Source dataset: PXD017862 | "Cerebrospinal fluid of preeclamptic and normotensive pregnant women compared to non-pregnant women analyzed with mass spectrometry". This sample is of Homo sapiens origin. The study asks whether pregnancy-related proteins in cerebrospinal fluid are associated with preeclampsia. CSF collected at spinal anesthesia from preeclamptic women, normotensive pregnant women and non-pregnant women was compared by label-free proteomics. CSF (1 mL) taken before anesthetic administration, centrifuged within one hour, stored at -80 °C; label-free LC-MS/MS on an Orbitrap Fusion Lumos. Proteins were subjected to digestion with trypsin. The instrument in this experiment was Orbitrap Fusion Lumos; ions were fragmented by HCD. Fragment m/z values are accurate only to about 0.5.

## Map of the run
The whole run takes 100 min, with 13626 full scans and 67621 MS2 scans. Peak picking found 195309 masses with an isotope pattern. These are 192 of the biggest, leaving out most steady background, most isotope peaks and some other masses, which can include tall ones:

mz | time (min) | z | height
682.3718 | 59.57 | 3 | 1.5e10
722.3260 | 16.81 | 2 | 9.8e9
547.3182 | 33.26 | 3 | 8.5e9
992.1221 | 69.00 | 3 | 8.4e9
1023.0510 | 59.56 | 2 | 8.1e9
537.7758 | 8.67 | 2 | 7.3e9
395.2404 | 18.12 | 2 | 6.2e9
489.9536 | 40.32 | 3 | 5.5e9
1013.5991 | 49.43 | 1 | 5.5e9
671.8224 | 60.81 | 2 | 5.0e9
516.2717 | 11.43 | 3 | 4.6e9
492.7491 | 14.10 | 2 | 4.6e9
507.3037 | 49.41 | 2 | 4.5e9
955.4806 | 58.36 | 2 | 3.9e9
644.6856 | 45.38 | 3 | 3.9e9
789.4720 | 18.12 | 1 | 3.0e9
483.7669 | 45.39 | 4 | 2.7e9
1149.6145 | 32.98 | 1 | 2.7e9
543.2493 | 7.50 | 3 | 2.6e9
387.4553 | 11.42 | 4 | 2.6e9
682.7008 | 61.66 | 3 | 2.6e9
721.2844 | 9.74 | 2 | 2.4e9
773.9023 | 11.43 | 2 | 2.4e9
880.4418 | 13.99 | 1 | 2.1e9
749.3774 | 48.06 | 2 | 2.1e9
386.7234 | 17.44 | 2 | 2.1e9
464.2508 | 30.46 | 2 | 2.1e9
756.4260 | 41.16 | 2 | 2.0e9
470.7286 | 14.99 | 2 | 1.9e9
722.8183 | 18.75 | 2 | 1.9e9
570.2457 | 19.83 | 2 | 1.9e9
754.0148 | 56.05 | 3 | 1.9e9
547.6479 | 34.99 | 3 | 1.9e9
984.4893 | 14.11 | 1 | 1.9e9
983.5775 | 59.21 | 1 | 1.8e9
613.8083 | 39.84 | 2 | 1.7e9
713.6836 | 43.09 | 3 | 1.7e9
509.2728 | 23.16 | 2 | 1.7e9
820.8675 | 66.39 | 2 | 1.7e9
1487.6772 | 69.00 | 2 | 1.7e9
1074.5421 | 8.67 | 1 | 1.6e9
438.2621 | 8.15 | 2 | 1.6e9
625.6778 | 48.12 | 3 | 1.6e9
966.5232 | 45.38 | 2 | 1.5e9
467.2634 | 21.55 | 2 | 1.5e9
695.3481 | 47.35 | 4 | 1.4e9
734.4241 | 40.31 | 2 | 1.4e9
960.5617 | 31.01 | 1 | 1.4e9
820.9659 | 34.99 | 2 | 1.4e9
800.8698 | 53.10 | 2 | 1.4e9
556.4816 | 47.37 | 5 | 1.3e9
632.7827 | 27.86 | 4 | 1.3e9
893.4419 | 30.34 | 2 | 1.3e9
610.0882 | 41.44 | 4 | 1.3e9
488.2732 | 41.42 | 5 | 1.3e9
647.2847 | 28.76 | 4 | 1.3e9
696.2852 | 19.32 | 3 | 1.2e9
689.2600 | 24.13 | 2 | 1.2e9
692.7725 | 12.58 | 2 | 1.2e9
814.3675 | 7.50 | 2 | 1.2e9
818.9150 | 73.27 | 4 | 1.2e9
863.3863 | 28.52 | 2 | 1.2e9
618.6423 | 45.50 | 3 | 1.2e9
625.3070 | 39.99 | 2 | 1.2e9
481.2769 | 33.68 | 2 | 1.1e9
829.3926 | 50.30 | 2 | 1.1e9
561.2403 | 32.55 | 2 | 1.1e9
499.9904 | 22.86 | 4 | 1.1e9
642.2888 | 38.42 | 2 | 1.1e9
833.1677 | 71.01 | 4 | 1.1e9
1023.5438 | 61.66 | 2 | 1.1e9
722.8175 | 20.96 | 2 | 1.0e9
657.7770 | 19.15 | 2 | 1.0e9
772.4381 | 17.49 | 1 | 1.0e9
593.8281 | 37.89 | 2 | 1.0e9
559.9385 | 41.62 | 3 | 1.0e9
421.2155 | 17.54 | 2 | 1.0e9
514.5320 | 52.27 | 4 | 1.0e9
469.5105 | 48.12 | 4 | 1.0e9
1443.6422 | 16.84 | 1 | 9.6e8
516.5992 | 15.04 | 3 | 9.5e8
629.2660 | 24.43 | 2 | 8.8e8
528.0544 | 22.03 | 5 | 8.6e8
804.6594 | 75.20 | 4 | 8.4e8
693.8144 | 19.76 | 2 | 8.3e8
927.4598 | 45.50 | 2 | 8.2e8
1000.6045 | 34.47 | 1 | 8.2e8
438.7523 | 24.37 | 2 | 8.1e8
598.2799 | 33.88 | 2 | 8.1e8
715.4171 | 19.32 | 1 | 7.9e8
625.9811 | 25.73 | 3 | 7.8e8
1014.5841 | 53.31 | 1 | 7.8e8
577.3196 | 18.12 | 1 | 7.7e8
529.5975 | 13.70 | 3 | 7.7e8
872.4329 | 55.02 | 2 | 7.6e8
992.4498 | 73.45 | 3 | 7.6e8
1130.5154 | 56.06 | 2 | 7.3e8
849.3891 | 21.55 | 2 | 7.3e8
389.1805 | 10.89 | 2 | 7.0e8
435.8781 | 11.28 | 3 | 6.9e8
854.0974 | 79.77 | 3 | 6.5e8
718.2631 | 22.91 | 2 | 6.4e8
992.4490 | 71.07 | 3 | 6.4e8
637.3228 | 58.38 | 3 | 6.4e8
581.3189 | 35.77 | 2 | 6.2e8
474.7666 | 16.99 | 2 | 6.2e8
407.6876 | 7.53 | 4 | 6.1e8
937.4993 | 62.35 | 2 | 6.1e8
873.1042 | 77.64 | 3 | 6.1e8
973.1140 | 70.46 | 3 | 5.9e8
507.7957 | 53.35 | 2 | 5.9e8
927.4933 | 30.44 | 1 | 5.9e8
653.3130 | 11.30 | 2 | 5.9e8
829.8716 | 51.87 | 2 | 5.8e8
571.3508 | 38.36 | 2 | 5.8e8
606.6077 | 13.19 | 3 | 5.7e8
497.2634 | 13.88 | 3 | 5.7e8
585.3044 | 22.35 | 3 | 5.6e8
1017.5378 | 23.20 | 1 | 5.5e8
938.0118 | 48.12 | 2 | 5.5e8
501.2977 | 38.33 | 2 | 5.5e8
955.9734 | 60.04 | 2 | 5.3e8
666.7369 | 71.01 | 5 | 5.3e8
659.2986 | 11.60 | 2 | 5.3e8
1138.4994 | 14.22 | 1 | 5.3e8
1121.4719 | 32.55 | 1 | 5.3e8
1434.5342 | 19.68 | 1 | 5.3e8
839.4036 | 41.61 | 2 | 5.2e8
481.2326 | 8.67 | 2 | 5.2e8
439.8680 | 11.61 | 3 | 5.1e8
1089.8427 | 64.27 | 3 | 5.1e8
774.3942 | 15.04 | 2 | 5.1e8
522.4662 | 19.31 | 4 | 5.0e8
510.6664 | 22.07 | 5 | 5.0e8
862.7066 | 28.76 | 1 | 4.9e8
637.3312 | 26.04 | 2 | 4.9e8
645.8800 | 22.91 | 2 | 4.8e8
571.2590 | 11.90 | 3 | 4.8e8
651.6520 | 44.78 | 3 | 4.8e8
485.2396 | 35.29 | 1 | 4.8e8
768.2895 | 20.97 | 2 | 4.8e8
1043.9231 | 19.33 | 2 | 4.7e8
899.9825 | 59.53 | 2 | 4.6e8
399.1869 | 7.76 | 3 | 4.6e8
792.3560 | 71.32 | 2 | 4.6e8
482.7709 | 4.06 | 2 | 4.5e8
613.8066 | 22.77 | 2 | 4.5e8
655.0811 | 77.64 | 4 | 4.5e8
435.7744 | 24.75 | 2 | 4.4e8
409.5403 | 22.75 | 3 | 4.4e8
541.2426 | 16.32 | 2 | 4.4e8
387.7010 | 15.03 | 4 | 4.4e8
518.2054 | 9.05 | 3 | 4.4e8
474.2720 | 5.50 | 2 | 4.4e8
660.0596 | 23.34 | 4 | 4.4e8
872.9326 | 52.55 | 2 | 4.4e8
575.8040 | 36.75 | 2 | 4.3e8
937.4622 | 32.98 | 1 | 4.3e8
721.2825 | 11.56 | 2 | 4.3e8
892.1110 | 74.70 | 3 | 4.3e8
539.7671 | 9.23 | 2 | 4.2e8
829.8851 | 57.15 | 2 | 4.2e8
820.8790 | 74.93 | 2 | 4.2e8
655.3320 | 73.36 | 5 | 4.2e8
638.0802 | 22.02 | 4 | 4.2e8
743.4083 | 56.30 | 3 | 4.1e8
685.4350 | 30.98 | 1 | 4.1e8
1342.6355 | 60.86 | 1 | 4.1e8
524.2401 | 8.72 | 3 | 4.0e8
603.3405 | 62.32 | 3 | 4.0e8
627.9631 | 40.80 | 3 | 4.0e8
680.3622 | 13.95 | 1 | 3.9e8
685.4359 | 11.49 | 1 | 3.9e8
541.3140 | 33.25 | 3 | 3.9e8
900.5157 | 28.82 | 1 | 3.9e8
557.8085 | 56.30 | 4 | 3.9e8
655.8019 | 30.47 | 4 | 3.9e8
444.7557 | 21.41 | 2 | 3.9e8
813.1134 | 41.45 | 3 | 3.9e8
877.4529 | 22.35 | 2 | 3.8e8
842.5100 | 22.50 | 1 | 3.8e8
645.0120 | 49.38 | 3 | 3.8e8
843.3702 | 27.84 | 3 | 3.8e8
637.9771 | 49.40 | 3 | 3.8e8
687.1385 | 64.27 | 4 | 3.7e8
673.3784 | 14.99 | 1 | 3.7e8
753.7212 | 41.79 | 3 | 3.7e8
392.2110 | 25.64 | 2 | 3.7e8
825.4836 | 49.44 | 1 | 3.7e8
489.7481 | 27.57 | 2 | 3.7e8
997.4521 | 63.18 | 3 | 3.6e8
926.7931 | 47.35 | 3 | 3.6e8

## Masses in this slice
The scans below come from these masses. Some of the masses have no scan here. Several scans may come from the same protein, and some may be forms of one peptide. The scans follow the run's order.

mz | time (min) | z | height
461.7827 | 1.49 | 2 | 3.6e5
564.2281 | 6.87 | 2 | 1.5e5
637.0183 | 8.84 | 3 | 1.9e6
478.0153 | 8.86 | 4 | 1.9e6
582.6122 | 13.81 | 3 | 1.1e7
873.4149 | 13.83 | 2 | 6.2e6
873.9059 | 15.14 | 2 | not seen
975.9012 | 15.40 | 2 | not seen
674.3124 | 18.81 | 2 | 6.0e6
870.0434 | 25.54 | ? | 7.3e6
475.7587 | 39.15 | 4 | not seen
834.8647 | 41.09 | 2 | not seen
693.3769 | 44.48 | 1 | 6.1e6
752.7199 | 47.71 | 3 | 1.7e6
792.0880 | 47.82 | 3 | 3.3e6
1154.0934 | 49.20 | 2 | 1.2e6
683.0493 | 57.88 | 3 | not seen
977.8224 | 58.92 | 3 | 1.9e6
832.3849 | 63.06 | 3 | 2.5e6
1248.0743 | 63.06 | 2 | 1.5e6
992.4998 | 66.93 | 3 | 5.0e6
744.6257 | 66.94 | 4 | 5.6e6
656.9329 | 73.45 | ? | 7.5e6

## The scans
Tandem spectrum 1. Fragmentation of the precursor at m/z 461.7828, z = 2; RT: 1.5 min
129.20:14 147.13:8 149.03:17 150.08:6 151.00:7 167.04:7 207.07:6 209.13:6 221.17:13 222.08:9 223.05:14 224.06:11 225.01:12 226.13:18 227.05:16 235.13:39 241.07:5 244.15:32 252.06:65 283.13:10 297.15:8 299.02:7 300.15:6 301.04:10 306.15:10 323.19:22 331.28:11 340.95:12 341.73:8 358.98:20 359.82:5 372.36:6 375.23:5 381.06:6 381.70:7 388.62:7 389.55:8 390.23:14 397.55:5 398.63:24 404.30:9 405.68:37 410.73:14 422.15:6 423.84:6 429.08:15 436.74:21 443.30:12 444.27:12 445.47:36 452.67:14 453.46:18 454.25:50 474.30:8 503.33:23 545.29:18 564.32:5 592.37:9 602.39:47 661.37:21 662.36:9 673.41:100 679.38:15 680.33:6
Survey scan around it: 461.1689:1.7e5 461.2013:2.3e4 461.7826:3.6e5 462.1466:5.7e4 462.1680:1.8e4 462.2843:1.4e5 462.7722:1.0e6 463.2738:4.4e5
Ion assignments: y1 at 147.13 | y2 at 244.15 | y3 at 331.28 | y4 at 444.27 | b5 at 592.37 | b6 at 679.38 | y1-H2O at 129.20 | y2-H2O at 226.13 | b6-H2O at 661.37 | prec-H2O++ at 452.67 | b6 isotope at 680.33
Matches:
- KRGHISPK - confident, 98%

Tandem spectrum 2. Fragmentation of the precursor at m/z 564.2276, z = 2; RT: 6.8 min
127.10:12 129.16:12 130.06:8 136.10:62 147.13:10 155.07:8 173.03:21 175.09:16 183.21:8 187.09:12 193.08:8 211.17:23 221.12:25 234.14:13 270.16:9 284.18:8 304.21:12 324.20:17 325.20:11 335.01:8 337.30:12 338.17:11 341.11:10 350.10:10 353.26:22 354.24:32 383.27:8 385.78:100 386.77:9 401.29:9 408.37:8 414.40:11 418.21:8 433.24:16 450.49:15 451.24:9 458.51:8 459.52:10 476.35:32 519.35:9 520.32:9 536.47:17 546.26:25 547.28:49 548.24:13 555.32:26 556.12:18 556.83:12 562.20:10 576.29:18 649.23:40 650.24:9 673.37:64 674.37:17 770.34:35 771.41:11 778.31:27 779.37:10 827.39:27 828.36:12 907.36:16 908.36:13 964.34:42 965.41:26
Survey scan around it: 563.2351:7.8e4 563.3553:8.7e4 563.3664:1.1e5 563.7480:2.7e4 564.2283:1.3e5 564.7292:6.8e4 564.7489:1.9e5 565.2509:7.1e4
Ion assignments: y1 at 175.09 | y2 at 304.21 | y3 at 433.24 | y4 at 562.20 | y5 at 649.23 | y6 at 778.31 | y7 at 907.36 | y8 at 964.34 | b2 at 221.12 | b3 at 350.10 | a2 at 193.08 | prec-H2O++ at 555.32 | y5 isotope at 650.24 | y6 isotope at 779.37 | y8 isotope at 965.41
Matches:
- YGEESEEER - confident, 99%

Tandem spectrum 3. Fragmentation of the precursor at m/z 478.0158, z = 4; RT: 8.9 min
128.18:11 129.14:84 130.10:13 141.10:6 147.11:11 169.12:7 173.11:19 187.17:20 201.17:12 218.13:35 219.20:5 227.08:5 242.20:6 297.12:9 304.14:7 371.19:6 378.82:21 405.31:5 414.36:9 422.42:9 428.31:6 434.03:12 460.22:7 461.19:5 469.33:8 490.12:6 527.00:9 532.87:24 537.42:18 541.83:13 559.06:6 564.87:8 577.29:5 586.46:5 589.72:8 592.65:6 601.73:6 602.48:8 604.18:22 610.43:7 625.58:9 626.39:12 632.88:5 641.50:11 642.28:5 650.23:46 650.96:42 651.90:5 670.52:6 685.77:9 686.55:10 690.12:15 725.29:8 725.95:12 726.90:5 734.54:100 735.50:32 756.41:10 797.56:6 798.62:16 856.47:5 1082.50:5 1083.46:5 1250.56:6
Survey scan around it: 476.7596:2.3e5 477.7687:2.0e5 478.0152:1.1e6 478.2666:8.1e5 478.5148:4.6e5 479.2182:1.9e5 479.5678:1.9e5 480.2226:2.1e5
Ion assignments: y1 at 147.11 | y2 at 218.13 | y7++ at 422.42 | y9++ at 537.42 | y10++ at 601.73 | y11++ at 650.23 | y11+++ at 434.03 | y12++ at 685.77 | y13++ at 734.54 | y13+++ at 490.12 | y14++ at 798.62 | y14+++ at 532.87 | y16+++ at 604.18 | b2 at 201.17 | b6 at 610.43 | b9++ at 469.33 | y1-H2O at 129.14 | y11-H2O++ at 641.50 | b9-H2O++ at 460.22 | a2 at 173.11 | a4 at 414.36
Matches:
- VTIKPAPETEKRPQ[Deamidated]DAK - probable, 85%

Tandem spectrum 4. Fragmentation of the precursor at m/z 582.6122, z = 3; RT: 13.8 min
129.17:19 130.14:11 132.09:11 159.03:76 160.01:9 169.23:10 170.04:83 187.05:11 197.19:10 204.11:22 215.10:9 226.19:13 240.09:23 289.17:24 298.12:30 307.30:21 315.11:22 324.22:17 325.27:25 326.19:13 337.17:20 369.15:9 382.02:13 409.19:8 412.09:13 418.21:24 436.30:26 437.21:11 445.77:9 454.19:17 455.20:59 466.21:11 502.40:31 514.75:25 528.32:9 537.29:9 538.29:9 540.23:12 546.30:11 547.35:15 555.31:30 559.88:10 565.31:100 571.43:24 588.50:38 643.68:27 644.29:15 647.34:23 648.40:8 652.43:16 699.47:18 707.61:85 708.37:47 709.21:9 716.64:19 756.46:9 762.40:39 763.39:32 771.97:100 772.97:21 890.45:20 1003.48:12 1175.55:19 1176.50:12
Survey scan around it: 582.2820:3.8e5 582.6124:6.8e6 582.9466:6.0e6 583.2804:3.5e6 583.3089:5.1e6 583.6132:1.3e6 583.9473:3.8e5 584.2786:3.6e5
Ion assignments: y2 at 289.17 | y3 at 418.21 | y4 at 546.30 | y5 at 647.34 | y5++ at 324.22 | y6 at 762.40 | y7 at 890.45 | y7++ at 445.77 | y8 at 1003.48 | y8++ at 502.40 | y9++ at 559.88 | y10 at 1175.55 | y10++ at 588.50 | y11++ at 652.43 | y12++ at 716.64 | b2 at 315.11 | y4-H2O at 528.32 | b2-NH3 at 298.12 | W immonium at 159.03 | y5 isotope at 648.40 | y10 isotope at 1176.50
Matches:
- WQQQGDLQDTKENR - confident, 99%

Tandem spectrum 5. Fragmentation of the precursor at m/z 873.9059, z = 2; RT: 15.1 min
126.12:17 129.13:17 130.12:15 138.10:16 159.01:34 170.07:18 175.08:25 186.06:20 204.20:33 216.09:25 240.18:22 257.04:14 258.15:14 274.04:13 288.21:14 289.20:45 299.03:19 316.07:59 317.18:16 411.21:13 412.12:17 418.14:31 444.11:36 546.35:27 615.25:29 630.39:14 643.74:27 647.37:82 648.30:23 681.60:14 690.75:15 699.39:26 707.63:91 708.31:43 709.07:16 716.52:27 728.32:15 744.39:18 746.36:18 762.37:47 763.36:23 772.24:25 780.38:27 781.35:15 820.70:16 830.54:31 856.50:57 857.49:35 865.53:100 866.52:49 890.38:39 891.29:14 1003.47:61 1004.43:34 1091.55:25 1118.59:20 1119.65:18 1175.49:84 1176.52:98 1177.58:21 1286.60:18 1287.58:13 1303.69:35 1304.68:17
Against scan 4, this peptide measures about 0.98 Da heavier. Recurring here: that scan's y3, y4, y5, y6, y7, y8, y10 and y12++.
Ion assignments: y1 at 175.08 | y2 at 289.20 | y3 at 418.14 | y4 at 546.35 | y5 at 647.37 | y6 at 762.37 | y7 at 890.38 | y8 at 1003.47 | y9 at 1118.59 | y10 at 1175.49 | y11 at 1303.69 | y12++ at 716.52 | b2 at 316.07 | b3 at 444.11 | y5-NH3 at 630.39 | y11-NH3 at 1286.60 | b2-NH3 at 299.03 | a2 at 288.21 | b6 or y6-H2O at 744.39 | y5 isotope at 648.30 | y6 isotope at 763.36 | y7 isotope at 891.29 | y8 isotope at 1004.43 | y9 isotope at 1119.65 | y11-NH3 isotope at 1287.58 | y11 isotope at 1304.68
Matches:
- WQ[Deamidated]QQGDLQDTKENR - probable, 95%

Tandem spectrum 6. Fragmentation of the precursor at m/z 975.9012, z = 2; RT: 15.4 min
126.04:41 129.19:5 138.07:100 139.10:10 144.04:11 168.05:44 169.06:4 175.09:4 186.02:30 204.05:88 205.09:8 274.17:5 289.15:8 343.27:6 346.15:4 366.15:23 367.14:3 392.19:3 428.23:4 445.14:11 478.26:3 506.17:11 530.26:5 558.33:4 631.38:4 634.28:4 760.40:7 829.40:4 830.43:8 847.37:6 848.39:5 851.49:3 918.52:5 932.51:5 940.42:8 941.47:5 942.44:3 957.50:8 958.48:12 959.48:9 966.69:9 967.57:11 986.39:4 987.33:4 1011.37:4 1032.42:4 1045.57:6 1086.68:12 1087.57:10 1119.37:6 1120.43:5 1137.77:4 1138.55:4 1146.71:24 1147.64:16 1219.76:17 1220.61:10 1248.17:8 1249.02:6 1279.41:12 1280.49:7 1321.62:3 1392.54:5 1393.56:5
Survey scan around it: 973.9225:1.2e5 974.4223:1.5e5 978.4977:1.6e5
Ion assignments: y1 at 175.09 | y3 at 392.19 | y7 at 847.37 | y10 at 1119.37 | y11 at 1279.41 | y12 at 1392.54 | b4 at 445.14 | b5 at 558.33 | y7-H2O at 829.40 | y7-NH3 at 830.43 | b4-NH3 at 428.23 | a5 at 530.26 | prec-H2O++ at 966.69 | y10 isotope at 1120.43 | y11 isotope at 1280.49
Matches:
- NSQDIIC[Carbamidomethyl]SNAGTC[Carbamidomethyl]HC[Carbamidomethyl]GR picked at isotope +1 - likely, 65%

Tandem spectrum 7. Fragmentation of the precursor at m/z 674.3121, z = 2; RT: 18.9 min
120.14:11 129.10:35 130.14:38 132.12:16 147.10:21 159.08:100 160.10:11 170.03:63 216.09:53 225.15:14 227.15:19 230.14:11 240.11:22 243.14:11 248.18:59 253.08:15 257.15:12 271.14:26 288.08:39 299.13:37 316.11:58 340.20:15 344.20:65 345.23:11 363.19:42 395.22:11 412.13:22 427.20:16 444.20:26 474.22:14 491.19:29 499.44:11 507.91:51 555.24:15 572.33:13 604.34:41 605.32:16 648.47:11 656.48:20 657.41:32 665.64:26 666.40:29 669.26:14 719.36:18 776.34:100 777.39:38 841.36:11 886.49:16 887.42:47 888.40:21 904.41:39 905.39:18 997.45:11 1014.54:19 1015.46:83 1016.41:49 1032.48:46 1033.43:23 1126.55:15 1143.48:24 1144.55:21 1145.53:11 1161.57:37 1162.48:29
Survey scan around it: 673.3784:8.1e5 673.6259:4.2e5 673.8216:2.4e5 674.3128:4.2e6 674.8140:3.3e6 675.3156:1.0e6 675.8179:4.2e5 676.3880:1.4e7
Compared with scan 5, the neutral mass is about 399.19 Da lighter. Recurring here: scan 5's b2 and b3. Moved by the same mass: scan 5's y4 to 147.10 (y1 here), y5 to 248.18 (y2 here), y6 to 363.19 (y3 here), y7 to 491.19 (y4 here), y8 to 604.34 (y5 here).
Ion assignments: y1 at 147.10 | y2 at 248.18 | y3 at 363.19 | y4 at 491.19 | y5 at 604.34 | y6 at 719.36 | y7 at 776.34 | y8 at 904.41 | y9 at 1032.48 | y10 at 1161.57 | b2 at 316.11 | b3 at 444.20 | y1-H2O at 129.10 | y2-H2O at 230.14 | y4-NH3 at 474.22 | y10-H2O at 1143.48 | b2-NH3 at 299.13 | b3-NH3 at 427.20 | b4-NH3 at 555.24 | a2 at 288.08 | b4 or y10-H2O++ at 572.33 | y5 isotope at 605.32 | y7 isotope at 777.39 | y8 isotope at 905.39 | y9 isotope at 1033.43 | y10 isotope at 1162.48
Matches:
- WQ[Deamidated]QQGDLQDTK - confident, 99%

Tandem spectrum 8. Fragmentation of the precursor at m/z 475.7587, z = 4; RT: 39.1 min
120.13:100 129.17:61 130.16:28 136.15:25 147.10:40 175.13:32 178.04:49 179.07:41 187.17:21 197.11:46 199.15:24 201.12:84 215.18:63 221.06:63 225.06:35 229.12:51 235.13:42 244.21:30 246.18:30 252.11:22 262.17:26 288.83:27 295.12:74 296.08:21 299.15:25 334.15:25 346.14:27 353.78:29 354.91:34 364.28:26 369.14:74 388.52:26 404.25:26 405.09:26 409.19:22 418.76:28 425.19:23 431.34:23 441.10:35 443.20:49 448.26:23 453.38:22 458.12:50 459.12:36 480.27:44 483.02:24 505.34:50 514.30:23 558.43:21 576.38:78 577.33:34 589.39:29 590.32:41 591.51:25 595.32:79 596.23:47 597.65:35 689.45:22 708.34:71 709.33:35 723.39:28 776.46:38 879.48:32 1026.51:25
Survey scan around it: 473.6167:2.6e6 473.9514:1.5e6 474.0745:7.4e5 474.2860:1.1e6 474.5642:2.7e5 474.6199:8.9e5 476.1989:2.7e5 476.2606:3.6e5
Ion assignments: y1 at 175.13 | y3 at 404.25 | y4 at 505.34 | y5 at 576.38 | y5++ at 288.83 | y6 at 689.45 | y7 at 776.46 | y8 at 879.48 | y9 at 1026.51 | y13++ at 723.39 | b2 at 229.12 | b6++ at 353.78 | a2 at 201.12 | y5-H2O or y15+++ at 558.43 | F immonium at 120.13 | y5 isotope at 577.33
Matches:
- VELLHNPAFCSLATTKR - confident, 99%

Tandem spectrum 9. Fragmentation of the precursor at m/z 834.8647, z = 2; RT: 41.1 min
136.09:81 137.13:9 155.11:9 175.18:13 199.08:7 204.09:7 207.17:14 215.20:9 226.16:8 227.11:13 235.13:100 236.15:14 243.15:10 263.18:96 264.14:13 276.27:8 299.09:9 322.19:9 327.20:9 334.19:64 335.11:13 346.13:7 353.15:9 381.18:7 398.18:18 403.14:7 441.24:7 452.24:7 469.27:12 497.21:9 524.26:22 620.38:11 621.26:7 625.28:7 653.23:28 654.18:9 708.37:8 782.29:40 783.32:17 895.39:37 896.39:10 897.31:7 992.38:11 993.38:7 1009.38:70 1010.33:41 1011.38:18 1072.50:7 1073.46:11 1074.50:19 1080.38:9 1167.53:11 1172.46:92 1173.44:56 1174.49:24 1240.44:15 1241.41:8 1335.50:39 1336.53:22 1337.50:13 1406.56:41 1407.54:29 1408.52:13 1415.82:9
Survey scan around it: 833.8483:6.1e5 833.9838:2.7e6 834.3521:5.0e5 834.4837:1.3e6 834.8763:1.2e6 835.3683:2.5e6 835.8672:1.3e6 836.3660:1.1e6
Ion assignments: no assignments
Matches: unassigned

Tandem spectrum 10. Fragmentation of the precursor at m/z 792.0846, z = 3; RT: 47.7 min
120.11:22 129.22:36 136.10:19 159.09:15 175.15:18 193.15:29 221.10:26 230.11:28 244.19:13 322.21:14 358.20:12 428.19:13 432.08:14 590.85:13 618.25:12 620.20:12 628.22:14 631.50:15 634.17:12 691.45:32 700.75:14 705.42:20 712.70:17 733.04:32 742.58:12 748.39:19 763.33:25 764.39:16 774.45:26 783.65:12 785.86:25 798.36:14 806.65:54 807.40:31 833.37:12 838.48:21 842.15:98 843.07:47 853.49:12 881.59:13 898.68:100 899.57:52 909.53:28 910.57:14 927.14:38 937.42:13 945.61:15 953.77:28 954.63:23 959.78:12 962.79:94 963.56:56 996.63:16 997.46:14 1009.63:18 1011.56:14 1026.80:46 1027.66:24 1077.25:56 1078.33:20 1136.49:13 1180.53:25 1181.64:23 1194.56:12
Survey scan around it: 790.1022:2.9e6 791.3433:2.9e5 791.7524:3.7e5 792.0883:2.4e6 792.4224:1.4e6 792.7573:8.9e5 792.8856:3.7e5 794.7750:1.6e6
Ion assignments: y1 at 175.15 | y6 at 691.45 | y7 at 838.48 | y8 at 909.53 | y9 at 996.63 | y11 at 1180.53 | y11++ at 590.85 | y13++ at 733.04 | y14++ at 806.65 | y15++ at 842.15 | y16++ at 898.68 | y17++ at 962.79 | y18++ at 1026.80 | b2 at 221.10 | b3 at 322.21 | b7 at 763.33 | b10 at 1194.56 | F immonium at 120.11 | Y immonium at 136.10 | b7 isotope at 764.39 | y8 isotope at 910.57 | y11 isotope at 1181.64
Matches:
- GYTQQ[Deamidated]LAFRQPSSAFAAFVKR - possible, 50%
- GYTQQLAFRQPSSAFAAFVKR picked at isotope +1 - unlikely, 30%
- GYTQ[Deamidated]QLAFRQPSSAFAAFVKR - unlikely, 10%
- GYTQQLAFRQ[Deamidated]PSSAFAAFVKR - unlikely, 5%

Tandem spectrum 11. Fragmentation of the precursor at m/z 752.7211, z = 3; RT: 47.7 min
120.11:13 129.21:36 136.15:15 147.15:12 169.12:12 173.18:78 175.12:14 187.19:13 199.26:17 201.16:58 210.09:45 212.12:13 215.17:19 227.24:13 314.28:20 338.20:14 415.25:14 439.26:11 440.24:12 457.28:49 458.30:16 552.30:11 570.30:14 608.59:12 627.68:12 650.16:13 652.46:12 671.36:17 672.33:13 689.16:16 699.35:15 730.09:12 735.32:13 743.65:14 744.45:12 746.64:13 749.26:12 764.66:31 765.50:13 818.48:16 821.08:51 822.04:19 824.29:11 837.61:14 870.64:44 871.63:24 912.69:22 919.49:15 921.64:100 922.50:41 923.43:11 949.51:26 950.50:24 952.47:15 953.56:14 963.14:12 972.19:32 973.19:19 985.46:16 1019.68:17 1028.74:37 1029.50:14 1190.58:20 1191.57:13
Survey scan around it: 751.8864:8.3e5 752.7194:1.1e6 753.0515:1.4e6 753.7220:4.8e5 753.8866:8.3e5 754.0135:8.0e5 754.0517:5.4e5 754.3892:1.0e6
Ion assignments: y1 at 175.12 | y4 at 457.28 | y5 at 570.30 | y6 at 671.36 | y7 at 818.48 | y8 at 919.49 | y11 at 1190.58 | y13++ at 730.09 | y15++ at 837.61 | y17++ at 921.64 | y18++ at 972.19 | y19++ at 1028.74 | b2 at 201.16 | b3 at 314.28 | b4 at 415.25 | y4-H2O at 439.26 | y4-NH3 at 440.24 | y5-H2O at 552.30 | y12-H2O++ at 652.46 | y18-H2O++ at 963.14 | y19-H2O++ at 1019.68 | a2 at 173.18 | F immonium at 120.11 | y4 isotope at 458.30 | y11 isotope at 1191.57
Matches:
- TVLTPATNHMGN[Deamidated]VTFTIPANR - probable, 90%

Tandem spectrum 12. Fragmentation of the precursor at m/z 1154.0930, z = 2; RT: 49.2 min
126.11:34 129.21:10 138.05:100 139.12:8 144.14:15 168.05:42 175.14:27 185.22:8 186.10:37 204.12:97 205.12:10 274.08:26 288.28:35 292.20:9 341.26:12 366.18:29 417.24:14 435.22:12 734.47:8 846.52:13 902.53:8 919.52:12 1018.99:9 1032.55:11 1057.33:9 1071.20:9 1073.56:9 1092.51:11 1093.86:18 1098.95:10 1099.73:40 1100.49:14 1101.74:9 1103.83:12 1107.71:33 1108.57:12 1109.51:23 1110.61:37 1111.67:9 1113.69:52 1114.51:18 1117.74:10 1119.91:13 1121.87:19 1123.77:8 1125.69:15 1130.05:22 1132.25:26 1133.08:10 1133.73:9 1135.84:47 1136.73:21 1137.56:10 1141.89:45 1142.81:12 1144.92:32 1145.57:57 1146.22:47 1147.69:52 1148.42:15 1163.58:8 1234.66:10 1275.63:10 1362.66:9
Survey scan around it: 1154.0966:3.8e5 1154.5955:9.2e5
Ion assignments: y1 at 175.14 | y2 at 288.28 | y3 at 417.24 | y6 at 734.47 | y8 at 919.52 | y9 at 1032.55 | y10 at 1163.58 | y11 at 1234.66 | y12 at 1362.66 | b3 at 341.26 | b7 at 846.52 | b9 at 1073.56 | b11 at 1275.63 | a2 at 185.22 | y16++ or y8-NH3 at 902.53 | prec-H2O++ at 1145.57
Matches:
- LVQYRGEVQAMLGQSTEELR - confident, 99%

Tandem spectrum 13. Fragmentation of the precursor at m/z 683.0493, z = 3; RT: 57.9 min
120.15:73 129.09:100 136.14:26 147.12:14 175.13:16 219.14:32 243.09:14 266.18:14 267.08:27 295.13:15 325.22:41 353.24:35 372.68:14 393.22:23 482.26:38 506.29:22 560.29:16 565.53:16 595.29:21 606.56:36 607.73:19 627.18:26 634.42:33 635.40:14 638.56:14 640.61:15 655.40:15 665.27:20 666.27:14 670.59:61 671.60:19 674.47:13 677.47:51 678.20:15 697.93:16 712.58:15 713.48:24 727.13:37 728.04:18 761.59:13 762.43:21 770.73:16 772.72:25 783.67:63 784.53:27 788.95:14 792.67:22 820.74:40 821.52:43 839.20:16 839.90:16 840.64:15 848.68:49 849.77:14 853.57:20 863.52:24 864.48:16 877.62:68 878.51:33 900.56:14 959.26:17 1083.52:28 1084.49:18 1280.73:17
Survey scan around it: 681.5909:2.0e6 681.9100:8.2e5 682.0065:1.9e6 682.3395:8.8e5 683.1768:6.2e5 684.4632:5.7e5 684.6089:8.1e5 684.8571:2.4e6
Ion assignments: y1 at 175.13 | y3 at 393.22 | y4 at 506.29 | y5 at 634.42 | y6 at 762.43 | y7 at 863.52 | y9 at 1083.52 | y10++ at 606.56 | y11++ at 670.59 | y12++ at 727.13 | y13++ at 783.67 | y16+++ at 627.18 | b4 at 353.24 | b5 at 482.26 | b6 at 595.29 | y14-H2O++ at 839.20 | a4 at 325.22 | prec-H2O+++ at 677.47 | F immonium at 120.15 | Y immonium at 136.14 | y5 isotope at 635.40 | y7 isotope at 864.48 | y9 isotope at 1084.49
Matches:
- [Gln->pyro-Glu]-QGALELIKKGYTQQLAFR - confident, 99%

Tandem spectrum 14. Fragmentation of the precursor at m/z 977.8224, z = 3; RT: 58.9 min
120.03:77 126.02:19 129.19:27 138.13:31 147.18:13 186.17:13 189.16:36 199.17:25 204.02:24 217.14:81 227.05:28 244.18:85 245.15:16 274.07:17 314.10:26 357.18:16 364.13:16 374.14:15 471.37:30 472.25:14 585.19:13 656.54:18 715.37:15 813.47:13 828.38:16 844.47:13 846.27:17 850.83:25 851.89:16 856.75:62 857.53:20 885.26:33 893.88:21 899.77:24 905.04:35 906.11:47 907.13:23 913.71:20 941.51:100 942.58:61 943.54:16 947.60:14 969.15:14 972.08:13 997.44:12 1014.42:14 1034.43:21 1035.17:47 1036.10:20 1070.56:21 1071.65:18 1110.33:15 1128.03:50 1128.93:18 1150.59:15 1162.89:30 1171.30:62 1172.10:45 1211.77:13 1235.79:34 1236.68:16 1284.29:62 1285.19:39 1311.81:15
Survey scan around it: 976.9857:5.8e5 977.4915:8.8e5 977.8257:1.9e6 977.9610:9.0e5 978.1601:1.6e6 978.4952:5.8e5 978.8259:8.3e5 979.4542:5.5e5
Ion assignments: y1 at 147.18 | y8 at 844.47 | y9 at 941.51 | y9++ at 471.37 | y10 at 1070.56 | y12 at 1311.81 | y12++ at 656.54 | y16++ at 885.26 | y19++ at 1128.03 | y20++ at 1171.30 | y21++ at 1235.79 | y22++ at 1284.29 | y22+++ at 856.75 | b2 at 217.14 | b3 at 364.13 | y1-H2O at 129.19 | y17-H2O++ at 969.15 | b2-H2O at 199.17 | a2 at 189.16 | F immonium at 120.03 | y9 isotope at 942.58 | y10 isotope at 1071.65
Matches:
- SEFPESWLWNVEDLKEPPKNGISTK picked at isotope +1 - possible, 60%
- SEFPESWLWN[Deamidated]VEDLKEPPKNGISTK - unlikely, 25%
Deamidation and a 13C precursor both add about 1 Da.

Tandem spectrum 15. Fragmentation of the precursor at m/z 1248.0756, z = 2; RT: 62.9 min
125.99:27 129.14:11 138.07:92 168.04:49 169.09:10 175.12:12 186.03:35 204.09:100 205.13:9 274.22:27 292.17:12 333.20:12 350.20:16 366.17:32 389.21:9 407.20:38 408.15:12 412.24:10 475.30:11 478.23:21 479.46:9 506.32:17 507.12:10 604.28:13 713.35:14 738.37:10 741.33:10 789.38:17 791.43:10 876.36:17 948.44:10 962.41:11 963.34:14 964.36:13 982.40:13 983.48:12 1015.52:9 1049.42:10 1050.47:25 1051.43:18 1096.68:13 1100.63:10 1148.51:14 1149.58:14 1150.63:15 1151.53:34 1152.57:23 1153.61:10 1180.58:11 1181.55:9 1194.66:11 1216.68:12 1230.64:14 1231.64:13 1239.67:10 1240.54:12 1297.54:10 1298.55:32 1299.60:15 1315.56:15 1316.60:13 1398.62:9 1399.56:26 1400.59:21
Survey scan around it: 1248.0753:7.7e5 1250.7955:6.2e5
Ion assignments: y1 at 175.12 | y4 at 475.30 | y5 at 604.28 | y7 at 789.38 | y8 at 876.36 | y9 at 963.34 | y10 at 1050.47 | y11 at 1151.53 | y12 at 1298.55 | y13 at 1399.56 | b3 at 350.20 | b4 at 407.20 | b5 at 506.32 | b11 at 1096.68 | b4-H2O at 389.21 | a5 at 478.23 | b4 isotope at 408.15 | y10 isotope at 1051.43 | y11 isotope at 1152.57 | y12 isotope at 1299.60 | y13 isotope at 1400.59
Matches:
- DYAGVFSDAGLTFTSSSGQQ[Deamidated]TAQR - probable, 85%
- DYAGVFSDAGLTFTSSSGQQTAQ[Deamidated]R - unlikely, 5%
- DYAGVFSDAGLTFTSSSGQ[Deamidated]QTAQR - unlikely, 5%
Too few site-determining ions to place the modification firmly.

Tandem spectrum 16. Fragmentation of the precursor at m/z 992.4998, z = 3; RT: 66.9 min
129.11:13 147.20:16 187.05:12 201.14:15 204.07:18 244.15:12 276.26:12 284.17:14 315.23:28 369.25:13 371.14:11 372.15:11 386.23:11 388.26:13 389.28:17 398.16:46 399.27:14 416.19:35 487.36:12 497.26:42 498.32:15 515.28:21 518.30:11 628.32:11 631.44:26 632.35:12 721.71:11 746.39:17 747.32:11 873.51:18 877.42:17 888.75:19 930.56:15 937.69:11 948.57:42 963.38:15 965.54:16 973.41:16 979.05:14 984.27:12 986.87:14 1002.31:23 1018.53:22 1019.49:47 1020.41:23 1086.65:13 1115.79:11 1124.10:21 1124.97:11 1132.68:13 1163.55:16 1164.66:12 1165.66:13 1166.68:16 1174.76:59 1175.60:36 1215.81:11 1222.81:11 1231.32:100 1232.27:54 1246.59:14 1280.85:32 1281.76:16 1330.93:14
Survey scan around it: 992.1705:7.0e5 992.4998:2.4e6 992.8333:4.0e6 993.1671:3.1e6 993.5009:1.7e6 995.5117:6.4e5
Ion assignments: y1 at 147.20 | y2 at 276.26 | y3 at 389.28 | y4 at 518.30 | y5 at 631.44 | y6 at 746.39 | y7 at 877.42 | y8 at 948.57 | y9 at 1019.49 | y10 at 1132.68 | y11 at 1246.59 | y15++ at 873.51 | y16++ at 937.69 | y17++ at 1002.31 | y19++ at 1124.10 | y20++ at 1174.76 | y21++ at 1231.32 | y22++ at 1280.85 | b2 at 187.05 | b3 at 315.23 | b4 at 416.19 | b5 at 515.28 | b6 at 628.32 | b9 at 973.41 | b17++ at 979.05 | b20++ at 1115.79 | y1-H2O at 129.11 | y20-H2O++ at 1165.66 | b4-H2O at 398.16 | b5-H2O at 497.26 | a4 at 388.26 | y24+++ or y8-H2O at 930.56 | prec-H2O+++ at 986.87 | b4-H2O isotope at 399.27 | b5-H2O isotope at 498.32 | y5 isotope at 632.35 | y6 isotope at 747.32 | y9 isotope at 1020.41
Matches:
- ADQTVLTEDEKKELENLAAMDLELQ[Deamidated]K - confident, 99%

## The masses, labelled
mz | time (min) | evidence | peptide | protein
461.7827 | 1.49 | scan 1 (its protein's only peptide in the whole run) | KRGHISPK | NXPH3 (rests on one peptide)
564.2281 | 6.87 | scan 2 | YGEESEEER | CHGB
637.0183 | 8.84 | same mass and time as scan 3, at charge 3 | VTIKPAPETEKRPQ[Deamidated]DAK | C3
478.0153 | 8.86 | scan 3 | VTIKPAPETEKRPQ[Deamidated]DAK | C3
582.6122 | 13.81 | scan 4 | WQQQGDLQDTKENR | CHGB
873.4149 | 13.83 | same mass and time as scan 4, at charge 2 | WQQQGDLQDTKENR | CHGB
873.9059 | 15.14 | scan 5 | WQ[Deamidated]QQGDLQDTKENR | CHGB
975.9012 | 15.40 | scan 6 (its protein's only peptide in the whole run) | NSQDIIC[Carbamidomethyl]SNAGTC[Carbamidomethyl]HC[Carbamidomethyl]GR picked at isotope +1 (uncertain) | ITGBL1, if the peptide is right (rests on one peptide)
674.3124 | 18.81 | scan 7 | WQ[Deamidated]QQGDLQDTK | CHGB
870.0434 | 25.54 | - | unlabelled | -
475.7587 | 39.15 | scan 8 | VELLHNPAFCSLATTKR | C3
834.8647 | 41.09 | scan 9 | unlabelled | -
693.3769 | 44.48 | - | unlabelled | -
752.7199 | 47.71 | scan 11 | TVLTPATNHMGN[Deamidated]VTFTIPANR | C3
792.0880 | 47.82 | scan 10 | GYTQQ[Deamidated]LAFRQPSSAFAAFVKR (modification uncertain) | C3
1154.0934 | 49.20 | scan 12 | LVQYRGEVQAMLGQSTEELR | APOE
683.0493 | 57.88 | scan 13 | [Gln->pyro-Glu]-QGALELIKKGYTQQLAFR | C3
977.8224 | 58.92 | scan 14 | SEFPESWLWNVEDLKEPPKNGISTK picked at isotope +1 (uncertain) | C3
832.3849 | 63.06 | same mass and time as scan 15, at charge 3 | DYAGVFSDAGLTFTSSSGQQ[Deamidated]TAQR (site uncertain) | C3
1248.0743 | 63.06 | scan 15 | DYAGVFSDAGLTFTSSSGQQ[Deamidated]TAQR (site uncertain) | C3
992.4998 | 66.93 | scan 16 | ADQTVLTEDEKKELENLAAMDLELQ[Deamidated]K | CHGB
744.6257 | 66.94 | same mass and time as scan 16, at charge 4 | ADQTVLTEDEKKELENLAAMDLELQ[Deamidated]K | CHGB
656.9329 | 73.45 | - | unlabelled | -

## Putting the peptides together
- Scans 2, 4, 5, 7 and 16: 4 peptides of Secretogranin-1 (CHGB, P05060). These scans cover residues 401-409, 483-496 and 643-668 of its 677 residues.
- Scans 3, 8, 10, 11, 13, 14 and 15: 7 peptides of Complement C3 (C3, P01024). These scans cover residues 74-94, 634-657, 765-789, 864-880, 1043-1072 and 1365-1381 of its 1663 residues.